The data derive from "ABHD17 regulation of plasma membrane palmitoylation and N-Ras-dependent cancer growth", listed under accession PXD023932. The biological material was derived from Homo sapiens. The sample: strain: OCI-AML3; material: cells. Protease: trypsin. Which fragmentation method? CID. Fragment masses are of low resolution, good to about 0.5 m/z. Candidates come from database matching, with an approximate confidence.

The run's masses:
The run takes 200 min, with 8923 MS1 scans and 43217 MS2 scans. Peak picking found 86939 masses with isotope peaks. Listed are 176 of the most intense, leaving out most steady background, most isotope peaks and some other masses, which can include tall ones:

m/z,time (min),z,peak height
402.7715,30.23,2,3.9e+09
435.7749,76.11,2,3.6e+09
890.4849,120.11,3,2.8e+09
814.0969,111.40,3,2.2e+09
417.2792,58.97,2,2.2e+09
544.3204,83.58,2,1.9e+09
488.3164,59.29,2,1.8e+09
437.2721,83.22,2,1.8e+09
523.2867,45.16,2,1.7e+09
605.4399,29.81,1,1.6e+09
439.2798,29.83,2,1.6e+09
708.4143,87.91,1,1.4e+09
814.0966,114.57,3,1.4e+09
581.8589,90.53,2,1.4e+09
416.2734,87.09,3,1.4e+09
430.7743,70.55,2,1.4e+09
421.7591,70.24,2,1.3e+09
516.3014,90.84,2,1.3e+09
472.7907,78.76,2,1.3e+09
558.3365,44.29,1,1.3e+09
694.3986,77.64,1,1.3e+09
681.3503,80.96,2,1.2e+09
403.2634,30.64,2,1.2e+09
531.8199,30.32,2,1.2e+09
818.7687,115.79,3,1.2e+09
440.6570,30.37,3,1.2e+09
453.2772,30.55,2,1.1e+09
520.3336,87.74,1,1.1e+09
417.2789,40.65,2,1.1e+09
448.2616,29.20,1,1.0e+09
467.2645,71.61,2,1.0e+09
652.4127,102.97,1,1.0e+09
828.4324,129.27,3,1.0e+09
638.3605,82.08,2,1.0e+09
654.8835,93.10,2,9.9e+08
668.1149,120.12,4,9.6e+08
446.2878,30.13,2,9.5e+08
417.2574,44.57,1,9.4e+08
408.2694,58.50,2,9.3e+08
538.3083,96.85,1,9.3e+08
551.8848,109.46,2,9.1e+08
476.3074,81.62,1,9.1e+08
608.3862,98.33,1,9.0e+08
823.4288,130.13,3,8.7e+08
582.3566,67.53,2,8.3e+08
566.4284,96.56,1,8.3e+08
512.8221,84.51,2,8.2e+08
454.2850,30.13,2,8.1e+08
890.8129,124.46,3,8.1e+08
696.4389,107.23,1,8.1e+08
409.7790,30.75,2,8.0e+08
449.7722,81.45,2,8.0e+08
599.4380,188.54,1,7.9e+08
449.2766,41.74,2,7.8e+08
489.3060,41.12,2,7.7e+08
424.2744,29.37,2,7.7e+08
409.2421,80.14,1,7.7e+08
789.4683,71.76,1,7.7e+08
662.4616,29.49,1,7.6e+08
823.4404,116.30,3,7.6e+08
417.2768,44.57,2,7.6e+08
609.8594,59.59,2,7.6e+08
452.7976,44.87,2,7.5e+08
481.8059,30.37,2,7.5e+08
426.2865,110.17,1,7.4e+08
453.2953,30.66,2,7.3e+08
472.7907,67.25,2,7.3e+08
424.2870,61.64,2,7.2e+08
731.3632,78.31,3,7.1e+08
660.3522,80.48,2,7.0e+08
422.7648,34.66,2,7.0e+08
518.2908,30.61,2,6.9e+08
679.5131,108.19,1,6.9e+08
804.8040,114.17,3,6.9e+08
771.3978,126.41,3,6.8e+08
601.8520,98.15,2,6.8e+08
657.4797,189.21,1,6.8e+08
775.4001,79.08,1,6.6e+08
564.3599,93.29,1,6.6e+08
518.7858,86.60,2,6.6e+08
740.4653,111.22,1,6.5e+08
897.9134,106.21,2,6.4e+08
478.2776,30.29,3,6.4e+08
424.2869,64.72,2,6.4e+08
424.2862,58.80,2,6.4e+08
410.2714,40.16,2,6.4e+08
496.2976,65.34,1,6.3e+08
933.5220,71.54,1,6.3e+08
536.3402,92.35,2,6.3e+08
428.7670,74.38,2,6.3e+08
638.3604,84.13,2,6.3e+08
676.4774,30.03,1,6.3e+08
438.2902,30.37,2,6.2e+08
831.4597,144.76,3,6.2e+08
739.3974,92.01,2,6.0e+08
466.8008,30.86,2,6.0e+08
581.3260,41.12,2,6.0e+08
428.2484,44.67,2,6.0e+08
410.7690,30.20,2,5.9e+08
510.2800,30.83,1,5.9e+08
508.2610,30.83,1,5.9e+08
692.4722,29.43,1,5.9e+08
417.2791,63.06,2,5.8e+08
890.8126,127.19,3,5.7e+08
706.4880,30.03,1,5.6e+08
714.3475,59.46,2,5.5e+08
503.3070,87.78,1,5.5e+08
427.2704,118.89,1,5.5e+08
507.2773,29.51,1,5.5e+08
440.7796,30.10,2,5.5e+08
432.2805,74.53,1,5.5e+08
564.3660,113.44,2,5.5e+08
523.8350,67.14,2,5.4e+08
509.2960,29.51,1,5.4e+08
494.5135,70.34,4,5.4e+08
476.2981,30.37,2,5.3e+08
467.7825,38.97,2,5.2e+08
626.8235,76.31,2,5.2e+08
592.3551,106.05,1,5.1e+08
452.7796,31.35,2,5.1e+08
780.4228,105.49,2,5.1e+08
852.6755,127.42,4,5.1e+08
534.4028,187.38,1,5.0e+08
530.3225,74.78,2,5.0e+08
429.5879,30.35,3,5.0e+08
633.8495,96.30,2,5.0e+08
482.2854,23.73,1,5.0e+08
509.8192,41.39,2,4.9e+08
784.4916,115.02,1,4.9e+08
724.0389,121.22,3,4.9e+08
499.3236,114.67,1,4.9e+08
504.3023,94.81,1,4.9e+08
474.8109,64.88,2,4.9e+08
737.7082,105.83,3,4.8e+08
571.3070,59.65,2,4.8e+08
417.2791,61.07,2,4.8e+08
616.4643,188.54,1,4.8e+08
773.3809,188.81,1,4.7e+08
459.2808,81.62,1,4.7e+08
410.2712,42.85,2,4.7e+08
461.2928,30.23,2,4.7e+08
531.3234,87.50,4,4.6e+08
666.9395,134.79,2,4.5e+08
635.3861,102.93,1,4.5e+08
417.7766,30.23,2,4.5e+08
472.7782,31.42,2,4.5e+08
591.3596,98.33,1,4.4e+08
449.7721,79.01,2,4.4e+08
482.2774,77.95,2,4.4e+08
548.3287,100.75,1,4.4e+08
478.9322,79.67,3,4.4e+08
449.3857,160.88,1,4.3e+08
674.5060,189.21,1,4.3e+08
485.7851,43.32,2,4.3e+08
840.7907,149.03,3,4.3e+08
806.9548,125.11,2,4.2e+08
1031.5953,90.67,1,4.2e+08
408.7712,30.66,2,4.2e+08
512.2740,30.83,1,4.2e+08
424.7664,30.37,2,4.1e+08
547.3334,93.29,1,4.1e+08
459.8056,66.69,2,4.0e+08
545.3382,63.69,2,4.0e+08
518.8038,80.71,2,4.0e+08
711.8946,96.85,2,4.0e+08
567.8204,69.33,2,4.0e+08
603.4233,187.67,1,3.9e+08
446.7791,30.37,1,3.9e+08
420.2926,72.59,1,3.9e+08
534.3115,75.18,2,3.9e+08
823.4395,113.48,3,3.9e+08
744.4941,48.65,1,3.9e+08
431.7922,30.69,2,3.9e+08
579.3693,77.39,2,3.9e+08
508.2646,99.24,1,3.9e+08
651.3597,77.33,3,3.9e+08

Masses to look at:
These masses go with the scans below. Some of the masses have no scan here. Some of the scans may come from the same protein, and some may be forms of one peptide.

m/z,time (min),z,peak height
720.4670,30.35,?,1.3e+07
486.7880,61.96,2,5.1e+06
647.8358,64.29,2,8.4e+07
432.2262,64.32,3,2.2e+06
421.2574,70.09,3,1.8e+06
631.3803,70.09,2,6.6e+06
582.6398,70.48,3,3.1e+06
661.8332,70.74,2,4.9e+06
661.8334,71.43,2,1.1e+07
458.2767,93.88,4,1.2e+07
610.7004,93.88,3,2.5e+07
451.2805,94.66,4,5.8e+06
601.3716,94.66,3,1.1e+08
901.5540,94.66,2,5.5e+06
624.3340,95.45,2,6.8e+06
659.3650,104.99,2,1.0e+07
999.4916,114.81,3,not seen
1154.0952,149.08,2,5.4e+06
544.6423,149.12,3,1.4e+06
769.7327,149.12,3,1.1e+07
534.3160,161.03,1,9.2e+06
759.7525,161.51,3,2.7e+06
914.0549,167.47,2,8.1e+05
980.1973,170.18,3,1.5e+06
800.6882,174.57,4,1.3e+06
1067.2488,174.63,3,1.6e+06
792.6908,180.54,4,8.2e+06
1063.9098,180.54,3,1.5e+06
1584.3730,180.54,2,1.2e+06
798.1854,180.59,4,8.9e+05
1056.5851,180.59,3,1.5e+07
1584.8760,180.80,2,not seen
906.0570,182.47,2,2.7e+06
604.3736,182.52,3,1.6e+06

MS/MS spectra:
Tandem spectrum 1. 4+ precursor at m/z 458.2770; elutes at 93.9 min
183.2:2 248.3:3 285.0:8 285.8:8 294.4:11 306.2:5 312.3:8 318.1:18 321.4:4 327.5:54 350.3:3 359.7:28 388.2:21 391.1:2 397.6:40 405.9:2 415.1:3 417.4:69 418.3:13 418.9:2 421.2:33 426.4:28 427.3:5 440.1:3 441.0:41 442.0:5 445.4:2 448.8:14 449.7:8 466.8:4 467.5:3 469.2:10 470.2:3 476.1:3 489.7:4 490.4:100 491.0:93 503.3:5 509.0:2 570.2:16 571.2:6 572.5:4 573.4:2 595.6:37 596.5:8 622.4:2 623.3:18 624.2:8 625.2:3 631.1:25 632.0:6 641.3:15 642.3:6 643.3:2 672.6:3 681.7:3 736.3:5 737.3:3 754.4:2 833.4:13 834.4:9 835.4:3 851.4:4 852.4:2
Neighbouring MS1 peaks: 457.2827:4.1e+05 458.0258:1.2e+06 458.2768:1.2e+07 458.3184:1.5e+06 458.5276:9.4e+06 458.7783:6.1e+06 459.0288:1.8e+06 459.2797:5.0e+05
Marked peaks:
294.4 b1(2+)
306.2 y2
359.7 b6(3+)
397.6 b7(3+)
417.4 y7-H2O(2+)
421.2 b8(3+)
426.4 y7(2+)
441.0 b4(2+)
469.2 y3
470.2 y3 iso1
490.4 b5(2+)
570.2 y4
571.2 y4 iso1
595.6 b7(2+)
623.3 y5-H2O
624.2 y5-H2O iso1
631.1 b8(2+)
641.3 y5
642.3 y5 iso1
681.7 b9(2+)
754.4 y6
833.4 y7-H2O
834.4 y7-H2O iso1
851.4 y7
852.4 y7 iso1
Hits:
#1 [TMT6plex]-K[TMT6plex]HGVVPLATYMR - 0.99
Source protein: Large ribosomal subunit protein eL21 (RPL21, P46778)

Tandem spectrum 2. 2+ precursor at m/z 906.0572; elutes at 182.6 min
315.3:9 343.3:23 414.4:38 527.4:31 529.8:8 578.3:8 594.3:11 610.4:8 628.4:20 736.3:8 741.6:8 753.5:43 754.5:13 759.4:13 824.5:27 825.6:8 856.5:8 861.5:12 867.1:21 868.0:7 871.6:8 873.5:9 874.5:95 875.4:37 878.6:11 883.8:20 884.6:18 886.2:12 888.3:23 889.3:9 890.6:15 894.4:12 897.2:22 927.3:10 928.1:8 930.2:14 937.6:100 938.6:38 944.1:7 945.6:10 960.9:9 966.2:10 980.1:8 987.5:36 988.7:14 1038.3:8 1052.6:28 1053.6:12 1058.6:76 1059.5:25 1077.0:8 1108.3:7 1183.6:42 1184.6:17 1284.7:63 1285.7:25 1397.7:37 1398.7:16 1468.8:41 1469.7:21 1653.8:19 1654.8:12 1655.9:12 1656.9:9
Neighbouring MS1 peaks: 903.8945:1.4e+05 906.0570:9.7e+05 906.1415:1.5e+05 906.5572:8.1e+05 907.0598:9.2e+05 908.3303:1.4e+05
Marked peaks:
315.3 a1
343.3 b1
414.4 b2
527.4 b3
610.4 b4-H2O
628.4 b4
741.6 b5-H2O
753.5 y7
754.5 y7 iso1
759.4 b5
824.5 y8
825.6 y8 iso1
856.5 b6-H2O
874.5 b6
875.4 b6 iso1
897.2 precursor-H2O(2+)
937.6 y9
938.6 y9 iso1
987.5 b7
988.7 b7 iso1
1052.6 y10
1053.6 y10 iso1
1058.6 b8
1059.5 b8 iso1
1183.6 y11
1184.6 y11 iso1
1284.7 y12
1285.7 y12 iso1
1397.7 y13
1398.7 y13 iso1
1468.8 y14
1469.7 y14 iso1
Hits:
#1 [TMT6plex]-LALTMDLAPLLLAAR - 0.99
Source protein: UPF0598 protein C8orf82 (C8orf82, Q6P1X6)

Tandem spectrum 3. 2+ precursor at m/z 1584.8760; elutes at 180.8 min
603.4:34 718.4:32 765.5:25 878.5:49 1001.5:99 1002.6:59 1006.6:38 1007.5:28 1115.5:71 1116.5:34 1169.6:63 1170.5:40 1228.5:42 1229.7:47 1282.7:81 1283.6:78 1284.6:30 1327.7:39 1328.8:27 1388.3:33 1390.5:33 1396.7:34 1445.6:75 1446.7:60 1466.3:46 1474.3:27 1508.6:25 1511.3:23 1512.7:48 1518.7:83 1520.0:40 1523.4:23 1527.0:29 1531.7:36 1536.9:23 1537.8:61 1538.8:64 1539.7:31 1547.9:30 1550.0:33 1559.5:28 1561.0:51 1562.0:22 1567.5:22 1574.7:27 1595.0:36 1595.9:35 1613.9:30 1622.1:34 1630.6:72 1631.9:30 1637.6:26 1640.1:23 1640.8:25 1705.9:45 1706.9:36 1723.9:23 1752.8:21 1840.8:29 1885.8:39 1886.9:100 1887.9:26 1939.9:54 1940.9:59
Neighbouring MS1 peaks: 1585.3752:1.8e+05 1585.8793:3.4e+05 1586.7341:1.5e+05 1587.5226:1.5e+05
Marked peaks:
603.4 y3
718.4 y4
765.5 b4
878.5 b5
1001.5 y6
1002.6 y6 iso1
1006.6 b6
1007.5 b6 iso1
1115.5 y7
1116.5 y7 iso1
1169.6 b7
1170.5 b7 iso1
1228.5 y8
1282.7 b8
1283.6 b8 iso1
1327.7 y9
1328.8 y9 iso1
1445.6 b9
1446.7 b9 iso1
1537.8 y11
1538.8 y11 iso1
1595.0 y12
1595.9 y12 iso1
1630.6 b11
1840.8 b13
1885.8 y14
1939.9 b14
1940.9 b14 iso1
Hits:
#1 [TMT6plex]-FPQYLQYLYQGPIVLNPWDQVK[TMT6plex] isolated at M+1 - 0.80
#2 [TMT6plex]-FPQYLQYLYQGPIVLN[Deamidated]PWDQVK[TMT6plex] - 0.10
#3 [TMT6plex]-FPQYLQYLYQ[Deamidated]GPIVLNPWDQVK[TMT6plex] - 0.05
Either deamidation, or the instrument picked a heavier isotope.
Source protein: Alpha-S2-casein (CSN1S2, P02663, Bos taurus), a common contaminant

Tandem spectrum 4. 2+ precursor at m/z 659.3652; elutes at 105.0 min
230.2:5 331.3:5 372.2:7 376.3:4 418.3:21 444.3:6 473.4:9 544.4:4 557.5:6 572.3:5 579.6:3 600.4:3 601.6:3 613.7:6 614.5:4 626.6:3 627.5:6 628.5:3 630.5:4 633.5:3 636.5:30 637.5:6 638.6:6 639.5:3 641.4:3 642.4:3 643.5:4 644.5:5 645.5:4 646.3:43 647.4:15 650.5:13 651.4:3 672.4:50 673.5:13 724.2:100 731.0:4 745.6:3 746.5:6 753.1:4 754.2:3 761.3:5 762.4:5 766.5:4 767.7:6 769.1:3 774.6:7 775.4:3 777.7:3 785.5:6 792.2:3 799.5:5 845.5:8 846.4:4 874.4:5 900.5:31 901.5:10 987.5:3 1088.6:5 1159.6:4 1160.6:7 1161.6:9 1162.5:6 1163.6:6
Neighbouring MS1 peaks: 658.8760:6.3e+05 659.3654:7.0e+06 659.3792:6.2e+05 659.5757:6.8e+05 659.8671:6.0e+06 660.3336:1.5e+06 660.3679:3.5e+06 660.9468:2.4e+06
Marked peaks:
331.3 b1
418.3 y3
444.3 b2
557.5 b3
644.5 a4
646.3 y5
647.4 y5 iso1
650.5 precursor-H2O(2+)
672.4 b4
673.5 b4 iso1
761.3 y6
785.5 b5
874.4 y7
900.5 b6
901.5 b6 iso1
987.5 y8
Hits:
#1 [TMT6plex]-TLLDIDNT[Formyl]R - 0.85
Source protein: Keratin, type I cytoskeletal 9 (KRT9, P35527) (or a close relative), a common contaminant

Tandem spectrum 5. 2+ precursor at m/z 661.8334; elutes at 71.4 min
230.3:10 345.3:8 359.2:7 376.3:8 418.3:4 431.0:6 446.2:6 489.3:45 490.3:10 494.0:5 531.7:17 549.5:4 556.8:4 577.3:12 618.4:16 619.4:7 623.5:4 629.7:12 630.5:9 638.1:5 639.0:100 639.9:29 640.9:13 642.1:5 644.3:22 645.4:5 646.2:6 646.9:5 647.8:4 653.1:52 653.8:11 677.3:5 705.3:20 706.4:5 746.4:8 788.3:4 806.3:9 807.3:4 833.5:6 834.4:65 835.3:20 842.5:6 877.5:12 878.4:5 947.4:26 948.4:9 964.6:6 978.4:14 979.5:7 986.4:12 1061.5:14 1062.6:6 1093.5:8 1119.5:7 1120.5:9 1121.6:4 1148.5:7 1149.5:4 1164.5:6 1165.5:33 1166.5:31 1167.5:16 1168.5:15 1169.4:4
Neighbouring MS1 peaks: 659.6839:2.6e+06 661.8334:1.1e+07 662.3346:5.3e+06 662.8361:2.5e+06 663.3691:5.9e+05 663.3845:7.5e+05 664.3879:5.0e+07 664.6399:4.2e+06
Marked peaks:
345.3 b1
359.2 y3-NH3
376.3 y3
418.3 a2
446.2 b2
489.3 y4
490.3 y4 iso1
577.3 b3
618.4 y5
619.4 y5 iso1
653.1 precursor-H2O(2+)
677.3 a4
705.3 b4
706.4 b4 iso1
746.4 y6
834.4 b5
835.3 b5 iso1
877.5 y7
878.4 y7 iso1
947.4 b6
948.4 b6 iso1
978.4 y8
979.5 y8 iso1
1061.5 b7
1062.6 b7 iso1
1120.5 a8
1148.5 b8
1149.5 b8 iso1
Hits:
#1 [TMT6plex]-S[Formyl]TMQELNSR - 0.90
Source protein: Keratin, type I cytoskeletal 9 (KRT9, P35527) (or a close relative), a common contaminant

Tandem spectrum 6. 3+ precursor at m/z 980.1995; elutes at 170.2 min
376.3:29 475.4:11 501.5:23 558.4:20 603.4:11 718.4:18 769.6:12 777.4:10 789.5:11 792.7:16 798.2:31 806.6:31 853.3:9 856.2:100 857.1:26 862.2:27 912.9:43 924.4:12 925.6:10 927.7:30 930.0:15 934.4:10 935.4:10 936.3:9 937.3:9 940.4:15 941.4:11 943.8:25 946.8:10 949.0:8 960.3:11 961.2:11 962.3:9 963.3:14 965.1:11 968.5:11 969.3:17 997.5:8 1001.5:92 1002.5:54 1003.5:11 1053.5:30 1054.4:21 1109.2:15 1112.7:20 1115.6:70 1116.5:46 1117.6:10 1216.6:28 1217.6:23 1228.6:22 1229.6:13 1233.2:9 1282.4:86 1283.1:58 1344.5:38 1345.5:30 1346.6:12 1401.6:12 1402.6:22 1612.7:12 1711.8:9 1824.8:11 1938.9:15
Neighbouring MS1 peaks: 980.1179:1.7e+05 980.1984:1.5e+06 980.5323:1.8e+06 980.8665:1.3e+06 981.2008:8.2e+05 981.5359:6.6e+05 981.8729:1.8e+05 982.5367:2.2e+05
Marked peaks:
376.3 y1
475.4 y2
501.5 y6(2+)
558.4 y7(2+)
603.4 y3
718.4 y4
769.6 y11(2+)
777.4 b6
798.2 y12(2+)
806.6 b13(2+)
856.2 b14(2+)
862.2 y13(2+)
912.9 b15(2+)
934.4 y14-H2O(2+)
940.4 b7
941.4 b7 iso1
943.8 y14(2+)
1001.5 y6
1002.5 y6 iso1
1053.5 b8
1054.4 b8 iso1
1115.6 y7
1116.5 y7 iso1
1216.6 b9
1217.6 b9 iso1
1228.6 y8
1229.6 y8 iso1
1282.4 b21(2+)
1344.5 b10
1345.5 b10 iso1
1401.6 b11
Hits:
#1 FPQYLQYLYQGPIVLNPWDQVK[TMT6plex] - 0.99
Source protein: Alpha-S2-casein (CSN1S2, P02663, Bos taurus), a common contaminant

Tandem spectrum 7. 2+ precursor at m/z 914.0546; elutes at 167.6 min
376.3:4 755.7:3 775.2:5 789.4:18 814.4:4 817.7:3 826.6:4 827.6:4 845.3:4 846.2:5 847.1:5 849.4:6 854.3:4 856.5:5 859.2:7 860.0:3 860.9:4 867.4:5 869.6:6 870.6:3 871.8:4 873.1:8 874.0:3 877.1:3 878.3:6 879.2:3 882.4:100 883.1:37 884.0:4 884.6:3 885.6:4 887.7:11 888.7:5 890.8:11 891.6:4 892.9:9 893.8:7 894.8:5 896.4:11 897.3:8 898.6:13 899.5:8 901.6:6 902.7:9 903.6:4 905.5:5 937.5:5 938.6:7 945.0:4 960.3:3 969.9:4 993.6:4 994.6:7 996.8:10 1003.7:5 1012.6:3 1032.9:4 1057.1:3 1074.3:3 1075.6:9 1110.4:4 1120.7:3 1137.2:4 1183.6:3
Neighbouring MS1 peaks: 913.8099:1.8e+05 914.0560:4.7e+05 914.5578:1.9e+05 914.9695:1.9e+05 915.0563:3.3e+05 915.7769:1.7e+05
Marked peaks:
890.8 b6
891.6 b6 iso1
1003.7 b7
Hits:
#1 [TMT6plex]-LALTM[Oxidation]DLAPLLLAAR - 0.55
Source protein: UPF0598 protein C8orf82 (C8orf82, Q6P1X6), if the peptide is right

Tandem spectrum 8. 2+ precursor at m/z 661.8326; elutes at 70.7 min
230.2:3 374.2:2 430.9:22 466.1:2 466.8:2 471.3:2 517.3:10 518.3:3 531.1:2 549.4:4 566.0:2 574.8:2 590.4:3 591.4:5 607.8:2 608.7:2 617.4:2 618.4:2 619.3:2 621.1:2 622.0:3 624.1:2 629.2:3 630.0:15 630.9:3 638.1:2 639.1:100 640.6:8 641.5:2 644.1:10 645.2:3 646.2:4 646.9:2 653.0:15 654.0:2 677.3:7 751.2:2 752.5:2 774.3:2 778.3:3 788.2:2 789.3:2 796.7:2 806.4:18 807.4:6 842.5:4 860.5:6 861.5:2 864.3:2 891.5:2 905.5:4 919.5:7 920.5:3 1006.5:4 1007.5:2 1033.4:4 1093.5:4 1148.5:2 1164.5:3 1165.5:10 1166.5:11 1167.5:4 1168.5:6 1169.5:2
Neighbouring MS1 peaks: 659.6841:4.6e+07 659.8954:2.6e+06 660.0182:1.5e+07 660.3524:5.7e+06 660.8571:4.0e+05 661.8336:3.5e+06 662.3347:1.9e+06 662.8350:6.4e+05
Marked peaks:
517.3 y4
518.3 y4 iso1
549.4 b3
629.2 y5-NH3
653.0 precursor-H2O(2+)
677.3 b4
806.4 b5
807.4 b5 iso1
905.5 y7
919.5 b6
920.5 b6 iso1
1006.5 y8
1007.5 y8 iso1
1033.4 b7
1148.5 b8
Hits:
#1 [TMT6plex]-STMQELNS[Formyl]R - 0.90
Source protein: Keratin, type I cytoskeletal 9 (KRT9, P35527) (or a close relative), a common contaminant

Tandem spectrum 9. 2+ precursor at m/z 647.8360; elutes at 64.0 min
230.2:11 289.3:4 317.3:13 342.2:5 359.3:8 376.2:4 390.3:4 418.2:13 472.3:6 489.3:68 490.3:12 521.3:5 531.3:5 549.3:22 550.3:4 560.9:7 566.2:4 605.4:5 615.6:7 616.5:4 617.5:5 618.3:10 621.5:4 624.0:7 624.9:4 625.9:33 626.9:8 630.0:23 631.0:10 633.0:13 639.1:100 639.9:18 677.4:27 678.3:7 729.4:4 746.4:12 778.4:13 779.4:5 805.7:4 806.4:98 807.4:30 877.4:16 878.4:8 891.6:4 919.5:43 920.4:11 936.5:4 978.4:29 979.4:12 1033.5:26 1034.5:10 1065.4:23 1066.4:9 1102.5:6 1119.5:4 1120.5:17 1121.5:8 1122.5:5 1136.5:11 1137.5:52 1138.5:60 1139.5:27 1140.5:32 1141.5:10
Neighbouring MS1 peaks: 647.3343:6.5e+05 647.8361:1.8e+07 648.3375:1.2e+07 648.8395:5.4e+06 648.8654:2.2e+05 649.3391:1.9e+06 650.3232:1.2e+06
Relative to scan 8, this peptide measures about 27.99 Da lighter. The peaks in common include that scan's b3, b4, b5, b6 and b7. Moved by the same mass: scan 8's b8 to 1120.5, y4 to 489.3, y7 to 877.4, y8 to 978.4.
Marked peaks:
289.3 a1
317.3 b1
359.3 y3-NH3
376.2 y3
390.3 a2
418.2 b2
472.3 y4-NH3
489.3 y4
490.3 y4 iso1
521.3 a3
531.3 b3-H2O
549.3 b3
550.3 b3 iso1
618.3 y5
639.1 precursor-H2O(2+)
677.4 b4
678.3 b4 iso1
729.4 y6-NH3
746.4 y6
778.4 a5
806.4 b5
807.4 b5 iso1
877.4 y7
878.4 y7 iso1
891.6 a6
919.5 b6
920.4 b6 iso1
978.4 y8
979.4 y8 iso1
1033.5 b7
1034.5 b7 iso1
1102.5 b8-H2O
1120.5 b8
1121.5 b8 iso1
Hits:
#1 [TMT6plex]-STMQELNSR - 0.99
Source protein: Keratin, type I cytoskeletal 9 (KRT9, P35527) (or a close relative), a common contaminant

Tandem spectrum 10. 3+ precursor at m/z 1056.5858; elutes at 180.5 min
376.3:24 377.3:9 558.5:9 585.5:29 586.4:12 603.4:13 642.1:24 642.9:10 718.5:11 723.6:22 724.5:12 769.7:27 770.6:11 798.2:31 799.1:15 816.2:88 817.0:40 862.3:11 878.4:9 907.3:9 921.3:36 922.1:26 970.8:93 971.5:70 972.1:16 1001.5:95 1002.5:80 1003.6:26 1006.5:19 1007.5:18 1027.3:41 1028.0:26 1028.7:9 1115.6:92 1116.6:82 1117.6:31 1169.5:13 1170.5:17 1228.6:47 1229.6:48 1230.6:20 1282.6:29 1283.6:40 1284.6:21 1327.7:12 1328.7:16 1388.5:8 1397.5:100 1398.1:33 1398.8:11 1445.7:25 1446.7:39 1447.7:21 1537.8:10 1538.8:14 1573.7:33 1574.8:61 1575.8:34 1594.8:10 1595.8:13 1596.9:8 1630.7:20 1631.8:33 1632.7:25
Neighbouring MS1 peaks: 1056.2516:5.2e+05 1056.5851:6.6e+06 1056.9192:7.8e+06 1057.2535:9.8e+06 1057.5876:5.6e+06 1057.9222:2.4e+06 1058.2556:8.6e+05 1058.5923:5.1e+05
Relative to scan 6, the neutral mass is about 229.16 Da heavier. The peaks in common include scan 6's y4, y6, y7, y7(2+), y8, y11(2+), y12(2+) and y13(2+). Moved by the same mass: scan 6's b6 to 1006.5, b7 to 1169.5, b8 to 1282.6, b9 to 1445.7, b10 to 1573.7.
Marked peaks:
376.3 y1
558.5 y7(2+)
603.4 y3
718.5 y4
769.7 y11(2+)
798.2 y12(2+)
816.2 b11(2+)
862.3 y13(2+)
878.4 b5
921.3 b13(2+)
970.8 b14(2+)
1001.5 y6
1006.5 b6
1027.3 b15(2+)
1115.6 y7
1116.6 y7 iso1
1169.5 b7
1228.6 y8
1282.6 b8
1283.6 y19(2+) or b19(2+)
1327.7 y9
1445.7 b9
1537.8 y11
1573.7 b10
1594.8 y12
1630.7 b11
Hits:
#1 [TMT6plex]-FPQYLQYLYQGPIVLNPWDQVK[TMT6plex] - 0.99
Source protein: Alpha-S2-casein (CSN1S2, P02663, Bos taurus), a common contaminant

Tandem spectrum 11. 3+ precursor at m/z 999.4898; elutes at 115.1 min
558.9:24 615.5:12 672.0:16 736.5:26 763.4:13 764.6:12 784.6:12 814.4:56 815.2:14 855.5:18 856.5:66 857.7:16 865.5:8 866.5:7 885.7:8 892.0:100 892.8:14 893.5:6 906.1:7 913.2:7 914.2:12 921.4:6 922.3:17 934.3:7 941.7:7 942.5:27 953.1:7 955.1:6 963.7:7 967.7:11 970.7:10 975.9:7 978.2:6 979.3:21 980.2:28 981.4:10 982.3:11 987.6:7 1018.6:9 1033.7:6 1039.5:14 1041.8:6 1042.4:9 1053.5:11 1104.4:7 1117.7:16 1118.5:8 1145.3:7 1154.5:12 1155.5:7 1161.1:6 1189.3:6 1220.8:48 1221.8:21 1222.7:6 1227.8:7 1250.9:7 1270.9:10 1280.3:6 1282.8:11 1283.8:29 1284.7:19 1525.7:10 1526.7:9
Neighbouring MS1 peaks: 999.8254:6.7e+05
Marked peaks:
558.9 b7(2+)
615.5 b8(2+)
672.0 b9(2+)
736.5 b10(2+)
763.4 y6 or y13(2+)
784.6 b12-H2O(2+)
865.5 b5
922.3 b14(2+)
970.7 b15-H2O(2+)
979.3 b15(2+)
1039.5 y8
1053.5 b16(2+)
1117.7 b17(2+)
1154.5 y9
1155.5 y9 iso1
1161.1 b18(2+)
1282.8 b21(2+)
1283.8 y10
1284.7 y10 iso1
1525.7 y13
1526.7 y13 iso1
Hits:
#1 [TMT6plex]-EIETYHNLLEGGQEDFESS[Formyl]GAGK[TMT6plex] - 0.65
#2 [TMT6plex]-EIETYHNLLEGGQEDFES[Formyl]SGAGK[TMT6plex] - 0.20
These differ only in where the modification sits.
Source protein: Keratin, type I cytoskeletal 9 (KRT9, P35527) (or a close relative), a common contaminant

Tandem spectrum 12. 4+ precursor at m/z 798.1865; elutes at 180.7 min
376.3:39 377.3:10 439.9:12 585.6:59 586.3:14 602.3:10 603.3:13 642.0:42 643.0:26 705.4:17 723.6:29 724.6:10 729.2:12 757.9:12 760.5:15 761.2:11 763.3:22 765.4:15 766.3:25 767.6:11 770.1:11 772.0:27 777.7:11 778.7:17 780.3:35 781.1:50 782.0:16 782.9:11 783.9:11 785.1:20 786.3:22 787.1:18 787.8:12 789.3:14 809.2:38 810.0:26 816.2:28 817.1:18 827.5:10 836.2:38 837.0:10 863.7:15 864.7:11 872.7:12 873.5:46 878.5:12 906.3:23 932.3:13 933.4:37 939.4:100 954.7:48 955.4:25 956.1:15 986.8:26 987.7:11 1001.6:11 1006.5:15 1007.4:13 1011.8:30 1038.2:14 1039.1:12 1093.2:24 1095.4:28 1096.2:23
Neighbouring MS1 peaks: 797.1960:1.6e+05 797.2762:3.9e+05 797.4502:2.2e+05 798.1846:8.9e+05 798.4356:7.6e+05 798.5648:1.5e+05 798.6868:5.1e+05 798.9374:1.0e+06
Relative to scan 10, this peptide measures about 21.98 Da heavier. Recurring here: that scan's b5, b6, b11(2+), y1 and y3. Shifted by that mass, divided by the ion's charge: scan 10's y11(2+) to 780.3, y12(2+) to 809.2.
Marked peaks:
376.3 y1
602.3 b3
603.3 y3
642.0 b8(2+)
765.4 b4
780.3 y11(2+)
809.2 y12(2+)
816.2 b11(2+)
878.5 b5
954.7 y14(2+)
1006.5 b6
Hits:
#1 [TMT6plex]-FPQYLQYLYQGPIVLNPWDQVK[TMT6plex] + a sodium ion in place of a proton (+21.982 Da) (site open) - 0.90
Source protein: Alpha-S2-casein (CSN1S2, P02663, Bos taurus), a common contaminant

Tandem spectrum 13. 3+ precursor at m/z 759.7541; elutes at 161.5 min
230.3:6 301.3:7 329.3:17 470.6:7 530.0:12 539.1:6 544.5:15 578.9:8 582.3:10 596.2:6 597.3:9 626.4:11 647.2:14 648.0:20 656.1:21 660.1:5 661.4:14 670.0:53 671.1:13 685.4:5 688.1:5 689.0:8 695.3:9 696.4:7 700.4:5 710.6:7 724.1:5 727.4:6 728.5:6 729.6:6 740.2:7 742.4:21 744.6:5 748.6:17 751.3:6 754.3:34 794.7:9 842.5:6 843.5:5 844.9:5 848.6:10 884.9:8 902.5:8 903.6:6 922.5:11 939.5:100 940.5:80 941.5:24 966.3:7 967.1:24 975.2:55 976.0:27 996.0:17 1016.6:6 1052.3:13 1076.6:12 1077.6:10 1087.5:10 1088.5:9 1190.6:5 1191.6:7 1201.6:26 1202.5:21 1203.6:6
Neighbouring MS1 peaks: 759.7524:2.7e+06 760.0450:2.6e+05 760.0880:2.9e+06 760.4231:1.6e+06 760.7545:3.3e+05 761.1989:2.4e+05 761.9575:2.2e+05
Marked peaks:
301.3 a1
329.3 b1
539.1 y8(2+)
544.5 b8(2+)
582.3 y4
626.4 b4
670.0 b10(2+)
695.3 y5
727.4 a5
842.5 y6
848.6 b13(2+)
902.5 b6
903.6 b6 iso1
939.5 y7
975.2 y16(2+)
996.0 b15(2+)
1016.6 b7
1052.3 b16(2+)
1076.6 y8
1077.6 y8 iso1
1087.5 b8
1190.6 y9
1201.6 b9
1202.5 b9 iso1
Hits:
#1 [TMT6plex]-VPSIEFNANHPFLFFIR - 0.99
Source protein: Serpin B10 (SERPINB10, P48595)

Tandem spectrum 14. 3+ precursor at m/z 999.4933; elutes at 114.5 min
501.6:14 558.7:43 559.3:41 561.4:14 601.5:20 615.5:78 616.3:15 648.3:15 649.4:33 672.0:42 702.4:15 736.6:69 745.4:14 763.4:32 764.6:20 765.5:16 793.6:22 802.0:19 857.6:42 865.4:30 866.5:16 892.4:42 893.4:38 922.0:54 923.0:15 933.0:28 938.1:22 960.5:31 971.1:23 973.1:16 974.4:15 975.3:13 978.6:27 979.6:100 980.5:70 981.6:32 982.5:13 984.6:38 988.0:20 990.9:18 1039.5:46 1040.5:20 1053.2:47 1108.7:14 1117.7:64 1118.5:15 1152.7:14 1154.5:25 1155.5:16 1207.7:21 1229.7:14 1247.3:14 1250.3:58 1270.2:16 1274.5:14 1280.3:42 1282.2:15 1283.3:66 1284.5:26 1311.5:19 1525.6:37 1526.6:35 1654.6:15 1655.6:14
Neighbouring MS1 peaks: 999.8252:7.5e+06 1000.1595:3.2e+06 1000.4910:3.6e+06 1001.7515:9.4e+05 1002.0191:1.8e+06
Marked peaks:
501.6 b6(2+)
558.7 b7(2+)
561.4 y4
615.5 b8(2+)
648.3 y5
672.0 b9(2+)
702.4 b4
736.6 b10(2+)
745.4 y6-H2O
763.4 y6
764.6 y6 iso1
793.6 b12(2+)
857.6 b13(2+)
865.4 b5
866.5 b5 iso1
892.4 y7
922.0 b14(2+)
979.6 b15(2+)
1039.5 y8
1040.5 y8 iso1
1053.2 b16(2+)
1108.7 b17-H2O(2+)
1117.7 b17(2+)
1154.5 y9
1155.5 y9 iso1
1229.7 b8
1247.3 b20(2+)
1311.5 b22(2+)
1525.6 y13
1526.6 y13 iso1
1654.6 y14
1655.6 y14 iso1
Hits:
#1 [TMT6plex]-EIETYHNLLEGGQEDFES[Formyl]SGAGK[TMT6plex] - 0.80
#2 [TMT6plex]-EIETYHNLLEGGQEDFESS[Formyl]GAGK[TMT6plex] - 0.10
These differ only in where the modification sits.
Source protein: Keratin, type I cytoskeletal 9 (KRT9, P35527) (or a close relative), a common contaminant

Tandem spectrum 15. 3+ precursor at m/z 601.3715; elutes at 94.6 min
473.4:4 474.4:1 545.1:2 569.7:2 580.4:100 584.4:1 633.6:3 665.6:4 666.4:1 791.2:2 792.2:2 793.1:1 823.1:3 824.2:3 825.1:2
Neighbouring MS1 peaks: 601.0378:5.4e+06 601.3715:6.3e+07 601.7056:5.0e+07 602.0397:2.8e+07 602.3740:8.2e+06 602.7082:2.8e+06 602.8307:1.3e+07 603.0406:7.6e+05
Marked peaks:
473.4 y2
474.4 y2 iso1
665.6 b7(2+)
Hits:
#1 [TMT6plex]-AM[Oxidation]K[TMT6plex]PWIQPK[TMT6plex] - 0.90
Source protein: Alpha-S2-casein (CSN1S2, P02663, Bos taurus), a common contaminant

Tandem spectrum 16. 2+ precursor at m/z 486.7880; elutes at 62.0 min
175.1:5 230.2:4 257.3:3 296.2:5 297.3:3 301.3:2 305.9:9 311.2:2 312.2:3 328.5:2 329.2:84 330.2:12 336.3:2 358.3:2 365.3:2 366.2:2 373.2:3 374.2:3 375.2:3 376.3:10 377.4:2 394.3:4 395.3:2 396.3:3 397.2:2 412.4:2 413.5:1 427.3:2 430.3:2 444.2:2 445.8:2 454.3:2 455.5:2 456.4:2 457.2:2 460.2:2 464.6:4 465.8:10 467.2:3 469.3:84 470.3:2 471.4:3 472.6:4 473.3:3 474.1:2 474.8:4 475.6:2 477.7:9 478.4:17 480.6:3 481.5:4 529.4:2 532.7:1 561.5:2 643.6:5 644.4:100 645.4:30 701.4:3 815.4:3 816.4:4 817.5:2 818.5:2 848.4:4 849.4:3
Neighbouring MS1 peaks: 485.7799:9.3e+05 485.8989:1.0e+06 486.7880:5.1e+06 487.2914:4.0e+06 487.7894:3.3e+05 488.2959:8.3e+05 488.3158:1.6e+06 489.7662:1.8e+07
Marked peaks:
175.1 y1
312.2 y3-NH3
329.2 y3 or b1
430.3 b2
477.7 precursor-H2O(2+)
529.4 b3
644.4 y6
645.4 y6 iso1
701.4 b5
Hits:
#1 [TMT6plex]-VTVDGPR - 0.95
Source protein: Runt-related transcription factor 2 (RUNX2, Q13950) (or a close relative)

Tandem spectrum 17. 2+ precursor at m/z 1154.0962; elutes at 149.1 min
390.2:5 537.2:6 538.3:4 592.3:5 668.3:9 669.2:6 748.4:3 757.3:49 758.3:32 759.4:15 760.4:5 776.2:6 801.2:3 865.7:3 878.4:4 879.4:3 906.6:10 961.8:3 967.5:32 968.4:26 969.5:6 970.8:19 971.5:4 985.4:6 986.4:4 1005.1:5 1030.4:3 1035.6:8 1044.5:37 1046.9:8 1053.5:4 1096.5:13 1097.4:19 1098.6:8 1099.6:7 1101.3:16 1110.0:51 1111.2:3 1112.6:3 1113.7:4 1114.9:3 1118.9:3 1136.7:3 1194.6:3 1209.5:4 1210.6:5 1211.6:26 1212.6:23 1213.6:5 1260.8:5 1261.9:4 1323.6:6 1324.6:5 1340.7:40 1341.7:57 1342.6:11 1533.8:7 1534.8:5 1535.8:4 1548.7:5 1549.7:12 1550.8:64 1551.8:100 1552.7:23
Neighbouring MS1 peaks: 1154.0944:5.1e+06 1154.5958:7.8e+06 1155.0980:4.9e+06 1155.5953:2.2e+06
Marked peaks:
757.3 y6
759.4 b5
760.4 b5 iso1
967.5 y8
970.8 b15(2+)
985.4 b7
986.4 b7 iso1
1044.5 b16(2+)
1096.5 y9
1098.6 b8
1099.6 b8 iso1
1110.0 b17(2+)
1194.6 b9-NH3
1209.5 y10
1211.6 b9
1212.6 b9 iso1
1323.6 b10-NH3
1324.6 b10-NH3 iso1
1340.7 b10
1533.8 b12-NH3
1534.8 b12-NH3 iso1
1548.7 y13
1550.8 b12
Hits:
#1 TNGK[TMT6plex]EPELLEPIPYEFMA - 0.99
Source protein: Large ribosomal subunit protein eL21 (RPL21, P46778)

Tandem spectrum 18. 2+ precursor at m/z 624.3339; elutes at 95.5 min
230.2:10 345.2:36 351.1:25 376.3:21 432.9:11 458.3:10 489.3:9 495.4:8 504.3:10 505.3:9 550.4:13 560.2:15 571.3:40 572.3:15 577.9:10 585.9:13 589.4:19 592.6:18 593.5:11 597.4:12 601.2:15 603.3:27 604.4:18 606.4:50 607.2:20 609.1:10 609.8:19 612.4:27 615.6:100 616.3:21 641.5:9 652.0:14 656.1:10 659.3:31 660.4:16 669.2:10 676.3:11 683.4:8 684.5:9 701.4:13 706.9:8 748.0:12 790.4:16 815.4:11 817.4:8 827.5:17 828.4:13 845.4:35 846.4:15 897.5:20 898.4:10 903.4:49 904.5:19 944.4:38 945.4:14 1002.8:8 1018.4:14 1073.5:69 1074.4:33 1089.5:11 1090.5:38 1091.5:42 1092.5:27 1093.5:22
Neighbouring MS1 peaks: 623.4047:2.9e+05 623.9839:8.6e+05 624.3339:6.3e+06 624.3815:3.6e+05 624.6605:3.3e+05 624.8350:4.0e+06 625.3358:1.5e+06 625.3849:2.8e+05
Marked peaks:
345.2 b1
458.3 b2
589.4 y4
615.6 precursor-H2O(2+)
659.3 b4
660.4 b4 iso1
676.3 y5
790.4 y6
817.4 a5
827.5 b5-H2O
845.4 b5
846.4 b5 iso1
903.4 y7
904.5 y7 iso1
944.4 b6
945.4 b6 iso1
1073.5 b7
1074.4 b7 iso1
Hits:
#1 [TMT6plex]-DINSWVER - 0.99
Source protein: Serpin B10 (SERPINB10, P48595)

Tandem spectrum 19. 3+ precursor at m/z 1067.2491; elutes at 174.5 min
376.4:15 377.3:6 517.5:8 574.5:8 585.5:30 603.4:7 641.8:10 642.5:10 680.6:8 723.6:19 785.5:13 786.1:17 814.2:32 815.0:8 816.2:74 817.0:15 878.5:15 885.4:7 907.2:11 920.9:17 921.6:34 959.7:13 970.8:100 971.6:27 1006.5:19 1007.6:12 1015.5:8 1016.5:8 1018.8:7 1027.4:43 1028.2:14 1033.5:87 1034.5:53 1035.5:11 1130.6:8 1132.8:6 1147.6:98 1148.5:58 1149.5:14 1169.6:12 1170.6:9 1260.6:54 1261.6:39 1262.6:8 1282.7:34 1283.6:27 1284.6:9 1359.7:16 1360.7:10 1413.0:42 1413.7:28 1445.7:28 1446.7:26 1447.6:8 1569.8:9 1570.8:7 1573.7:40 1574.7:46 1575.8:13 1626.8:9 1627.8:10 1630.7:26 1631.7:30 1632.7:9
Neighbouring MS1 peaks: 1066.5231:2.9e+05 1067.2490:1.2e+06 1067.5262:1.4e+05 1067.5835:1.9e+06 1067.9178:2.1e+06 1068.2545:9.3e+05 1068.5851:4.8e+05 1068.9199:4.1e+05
Relative to scan 10, this peptide measures about 31.99 Da heavier. The peaks in common include scan 10's b10, b11, b11(2+), b13(2+), b14(2+), b15(2+), y1 and y3. Shifted by that mass, divided by the ion's charge: scan 10's y6 to 1033.5, y7 to 1147.6, y7(2+) to 574.5, y8 to 1260.6, y9 to 1359.7.
Marked peaks:
376.4 y1
517.5 y6(2+)
574.5 y7(2+)
603.4 y3
641.8 b8(2+)
680.6 y9(2+)
723.6 b9(2+)
785.5 y11(2+)
814.2 y12(2+)
816.2 b11(2+)
920.9 b13(2+)
959.7 y14(2+)
970.8 b14(2+)
1006.5 b6
1007.6 b6 iso1
1015.5 y6-H2O
1027.4 b15(2+)
1033.5 y6
1034.5 y6 iso1
1130.6 y7-NH3
1132.8 b17(2+)
1147.6 y7
1148.5 y7 iso1
1169.6 b7
1170.6 b7 iso1
1260.6 y8
1261.6 y8 iso1
1282.7 b8
1283.6 b8 iso1
1359.7 y9
1360.7 y9 iso1
1413.0 b21(2+)
1445.7 b9
1446.7 b9 iso1
1569.8 y11
1570.8 y11 iso1
1573.7 b10
1574.7 b10 iso1
1626.8 y12
1627.8 y12 iso1
1630.7 b11
1631.7 b11 iso1
Hits:
#1 [TMT6plex]-FPQYLQYLYQGPIVLNPW[Dioxidation]DQVK[TMT6plex] - 0.85
Source protein: Alpha-S2-casein (CSN1S2, P02663, Bos taurus), a common contaminant

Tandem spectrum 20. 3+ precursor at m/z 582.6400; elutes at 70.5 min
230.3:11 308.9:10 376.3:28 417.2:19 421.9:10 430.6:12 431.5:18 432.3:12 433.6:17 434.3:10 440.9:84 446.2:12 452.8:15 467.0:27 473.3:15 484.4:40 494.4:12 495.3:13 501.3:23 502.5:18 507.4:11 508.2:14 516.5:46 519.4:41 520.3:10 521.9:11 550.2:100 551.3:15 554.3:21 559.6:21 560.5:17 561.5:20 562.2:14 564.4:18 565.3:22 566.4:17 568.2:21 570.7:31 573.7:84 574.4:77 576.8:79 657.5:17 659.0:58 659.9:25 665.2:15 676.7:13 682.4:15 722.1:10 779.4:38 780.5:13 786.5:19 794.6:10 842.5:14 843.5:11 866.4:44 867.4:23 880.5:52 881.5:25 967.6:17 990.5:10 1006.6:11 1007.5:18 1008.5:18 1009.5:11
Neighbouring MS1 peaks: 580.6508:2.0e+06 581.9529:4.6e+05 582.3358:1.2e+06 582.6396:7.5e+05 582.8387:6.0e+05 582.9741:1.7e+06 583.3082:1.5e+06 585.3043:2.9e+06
Marked peaks:
417.2 y3
440.9 y7(2+)
484.4 y8(2+)
519.4 b3
520.3 b3 iso1
554.3 y4
576.8 precursor-H2O(3+)
682.4 y5
722.1 b11(2+)
779.4 b5
780.5 b5 iso1
786.5 b12(2+)
866.4 b6
867.4 b6 iso1
880.5 y7
881.5 y7 iso1
967.6 y8
Hits:
#1 [TMT6plex]-TSTPYSPTQHLER - 0.98
Source protein: CYFIP-related Rac1 interactor B (CYRIB, Q9NUQ9)

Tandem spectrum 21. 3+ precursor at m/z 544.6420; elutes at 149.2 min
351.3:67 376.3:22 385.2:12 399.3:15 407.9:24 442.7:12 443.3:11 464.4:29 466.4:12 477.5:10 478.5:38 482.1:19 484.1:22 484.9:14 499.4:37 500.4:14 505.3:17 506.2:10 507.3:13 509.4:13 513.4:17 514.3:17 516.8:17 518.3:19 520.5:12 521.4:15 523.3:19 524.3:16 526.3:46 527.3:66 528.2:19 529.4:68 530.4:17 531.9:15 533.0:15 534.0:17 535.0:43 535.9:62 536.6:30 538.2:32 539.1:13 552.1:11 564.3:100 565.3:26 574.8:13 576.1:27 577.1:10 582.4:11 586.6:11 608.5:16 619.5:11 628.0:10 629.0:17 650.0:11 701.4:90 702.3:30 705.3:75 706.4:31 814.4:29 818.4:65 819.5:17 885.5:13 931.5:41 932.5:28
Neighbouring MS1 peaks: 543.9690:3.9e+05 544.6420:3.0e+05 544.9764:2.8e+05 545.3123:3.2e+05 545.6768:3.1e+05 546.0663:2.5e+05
Marked peaks:
351.3 y5(2+)
407.9 y6(2+)
464.4 y7(2+)
466.4 b6(2+)
505.3 b2
535.0 b7(2+)
564.3 y4
565.3 y4 iso1
608.5 b8(2+)
701.4 y5
702.3 y5 iso1
705.3 b4
706.4 b4 iso1
814.4 y6
818.4 b5
819.5 b5 iso1
931.5 b6
932.5 b6 iso1
Hits:
#1 [TMT6plex]-QFAEILHFT[Formyl]LR - 0.85
Source protein: CYFIP-related Rac1 interactor B (CYRIB, Q9NUQ9)

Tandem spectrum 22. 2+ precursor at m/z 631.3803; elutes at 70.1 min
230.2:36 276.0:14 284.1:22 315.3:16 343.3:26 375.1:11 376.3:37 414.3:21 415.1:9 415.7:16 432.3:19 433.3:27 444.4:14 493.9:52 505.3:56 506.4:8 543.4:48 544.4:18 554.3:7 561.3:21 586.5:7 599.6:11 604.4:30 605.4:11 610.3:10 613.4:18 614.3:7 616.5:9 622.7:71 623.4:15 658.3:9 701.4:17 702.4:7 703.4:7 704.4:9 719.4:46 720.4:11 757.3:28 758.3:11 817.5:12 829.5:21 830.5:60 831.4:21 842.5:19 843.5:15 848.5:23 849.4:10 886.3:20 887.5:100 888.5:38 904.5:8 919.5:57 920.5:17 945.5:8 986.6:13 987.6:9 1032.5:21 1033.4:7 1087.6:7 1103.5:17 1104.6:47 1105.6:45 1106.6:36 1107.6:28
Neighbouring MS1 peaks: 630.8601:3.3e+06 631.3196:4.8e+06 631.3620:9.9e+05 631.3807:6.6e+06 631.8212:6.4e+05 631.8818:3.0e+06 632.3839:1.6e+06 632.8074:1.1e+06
Marked peaks:
315.3 a1
343.3 b1
376.3 y1
414.3 b2
433.3 y2
543.4 b3
544.4 b3 iso1
561.3 y3
622.7 precursor-H2O(2+)
701.4 b5
719.4 y5
720.4 y5 iso1
829.5 b6
848.5 y6
849.4 y6 iso1
886.3 b7
919.5 y7
920.5 y7 iso1
Hits:
#1 [TMT6plex]-LAESAQGK[TMT6plex] - 0.99
Source protein: Serpin B10 (SERPINB10, P48595)

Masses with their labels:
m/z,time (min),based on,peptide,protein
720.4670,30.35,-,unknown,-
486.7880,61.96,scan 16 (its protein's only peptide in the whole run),[TMT6plex]-VTVDGPR,RUNX2 (or a close relative) (rests on one peptide)
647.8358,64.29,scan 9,[TMT6plex]-STMQELNSR,"KRT9 (or a close relative), a contaminant"
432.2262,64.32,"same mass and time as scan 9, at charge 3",[TMT6plex]-STMQELNSR,"KRT9 (or a close relative), a contaminant"
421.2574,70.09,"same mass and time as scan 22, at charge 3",[TMT6plex]-LAESAQGK[TMT6plex],SERPINB10
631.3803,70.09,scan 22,[TMT6plex]-LAESAQGK[TMT6plex],SERPINB10
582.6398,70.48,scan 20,[TMT6plex]-TSTPYSPTQHLER,CYRIB
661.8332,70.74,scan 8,[TMT6plex]-STMQELNS[Formyl]R,"KRT9 (or a close relative), a contaminant"
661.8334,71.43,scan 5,[TMT6plex]-S[Formyl]TMQELNSR,"KRT9 (or a close relative), a contaminant"
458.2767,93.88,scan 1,[TMT6plex]-K[TMT6plex]HGVVPLATYMR,RPL21
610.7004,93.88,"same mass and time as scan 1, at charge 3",[TMT6plex]-K[TMT6plex]HGVVPLATYMR,RPL21
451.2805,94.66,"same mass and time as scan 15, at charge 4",[TMT6plex]-AM[Oxidation]K[TMT6plex]PWIQPK[TMT6plex],"CSN1S2 of Bos taurus, a contaminant"
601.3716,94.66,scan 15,[TMT6plex]-AM[Oxidation]K[TMT6plex]PWIQPK[TMT6plex],"CSN1S2 of Bos taurus, a contaminant"
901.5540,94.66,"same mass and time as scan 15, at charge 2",[TMT6plex]-AM[Oxidation]K[TMT6plex]PWIQPK[TMT6plex],"CSN1S2 of Bos taurus, a contaminant"
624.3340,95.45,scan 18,[TMT6plex]-DINSWVER,SERPINB10
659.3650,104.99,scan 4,[TMT6plex]-TLLDIDNT[Formyl]R,"KRT9 (or a close relative), a contaminant"
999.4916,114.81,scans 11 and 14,[TMT6plex]-EIETYHNLLEGGQEDFES[Formyl]SGAGK[TMT6plex] (site uncertain),"KRT9 (or a close relative), a contaminant"
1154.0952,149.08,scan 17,TNGK[TMT6plex]EPELLEPIPYEFMA,RPL21
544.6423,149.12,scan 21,[TMT6plex]-QFAEILHFT[Formyl]LR,CYRIB
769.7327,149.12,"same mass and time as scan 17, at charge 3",TNGK[TMT6plex]EPELLEPIPYEFMA,RPL21
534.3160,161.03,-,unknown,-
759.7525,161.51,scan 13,[TMT6plex]-VPSIEFNANHPFLFFIR,SERPINB10
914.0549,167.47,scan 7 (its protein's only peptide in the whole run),[TMT6plex]-LALTM[Oxidation]DLAPLLLAAR (uncertain),"C8orf82, if the peptide is right (rests on one peptide)"
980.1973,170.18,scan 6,FPQYLQYLYQGPIVLNPWDQVK[TMT6plex],"CSN1S2 of Bos taurus, a contaminant"
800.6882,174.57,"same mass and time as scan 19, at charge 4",[TMT6plex]-FPQYLQYLYQGPIVLNPW[Dioxidation]DQVK[TMT6plex],"CSN1S2 of Bos taurus, a contaminant"
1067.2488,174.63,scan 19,[TMT6plex]-FPQYLQYLYQGPIVLNPW[Dioxidation]DQVK[TMT6plex],"CSN1S2 of Bos taurus, a contaminant"
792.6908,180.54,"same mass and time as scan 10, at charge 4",[TMT6plex]-FPQYLQYLYQGPIVLNPWDQVK[TMT6plex],"CSN1S2 of Bos taurus, a contaminant"
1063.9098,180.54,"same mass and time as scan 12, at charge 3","[TMT6plex]-FPQYLQYLYQGPIVLNPWDQVK[TMT6plex] plus a sodium ion in place of a proton (+21.982 Da), site not determined","CSN1S2 of Bos taurus, a contaminant"
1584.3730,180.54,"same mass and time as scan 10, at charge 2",[TMT6plex]-FPQYLQYLYQGPIVLNPWDQVK[TMT6plex],"CSN1S2 of Bos taurus, a contaminant"
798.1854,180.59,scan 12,[TMT6plex]-FPQYLQYLYQGPIVLNPWDQVK[TMT6plex] with a sodium ion in place of a proton (+21.982 Da); the site is not settled,"CSN1S2 of Bos taurus, a contaminant"
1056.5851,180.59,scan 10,[TMT6plex]-FPQYLQYLYQGPIVLNPWDQVK[TMT6plex],"CSN1S2 of Bos taurus, a contaminant"
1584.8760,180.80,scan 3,[TMT6plex]-FPQYLQYLYQGPIVLNPWDQVK[TMT6plex] isolated at M+1 (uncertain),"CSN1S2 of Bos taurus, a contaminant"
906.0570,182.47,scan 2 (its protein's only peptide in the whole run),[TMT6plex]-LALTMDLAPLLLAAR,C8orf82 (rests on one peptide)
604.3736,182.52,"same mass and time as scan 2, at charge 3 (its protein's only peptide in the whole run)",[TMT6plex]-LALTMDLAPLLLAAR,C8orf82 (rests on one peptide)

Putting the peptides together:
- Scans 1 and 17: 2 peptides of Large ribosomal subunit protein eL21 (RPL21, P46778). These scans cover residues 21-32 and 143-160 of its 160 residues.
- Scans 3, 6, 10, 12, 15 and 19: 2 peptides of Alpha-S2-casein (CSN1S2, P02663, Bos taurus), a common contaminant. These scans cover residues 107-128 and 204-212 of its 222 residues.
- Scans 4, 5, 8, 9, 11 and 14: 3 peptides of Keratin, type I cytoskeletal 9 (KRT9, P35527), a common contaminant. These scans cover residues 155-163, 225-233 and 450-472 of its 623 residues.
- Scans 13, 18 and 22: 3 peptides of Serpin B10 (SERPINB10, P48595). These scans cover residues 19-26, 153-160 and 365-381 of its 397 residues.
- Scans 20 and 21: 2 peptides of CYFIP-related Rac1 interactor B (CYRIB, Q9NUQ9). These scans cover residues 112-124 and 131-141 of its 324 residues.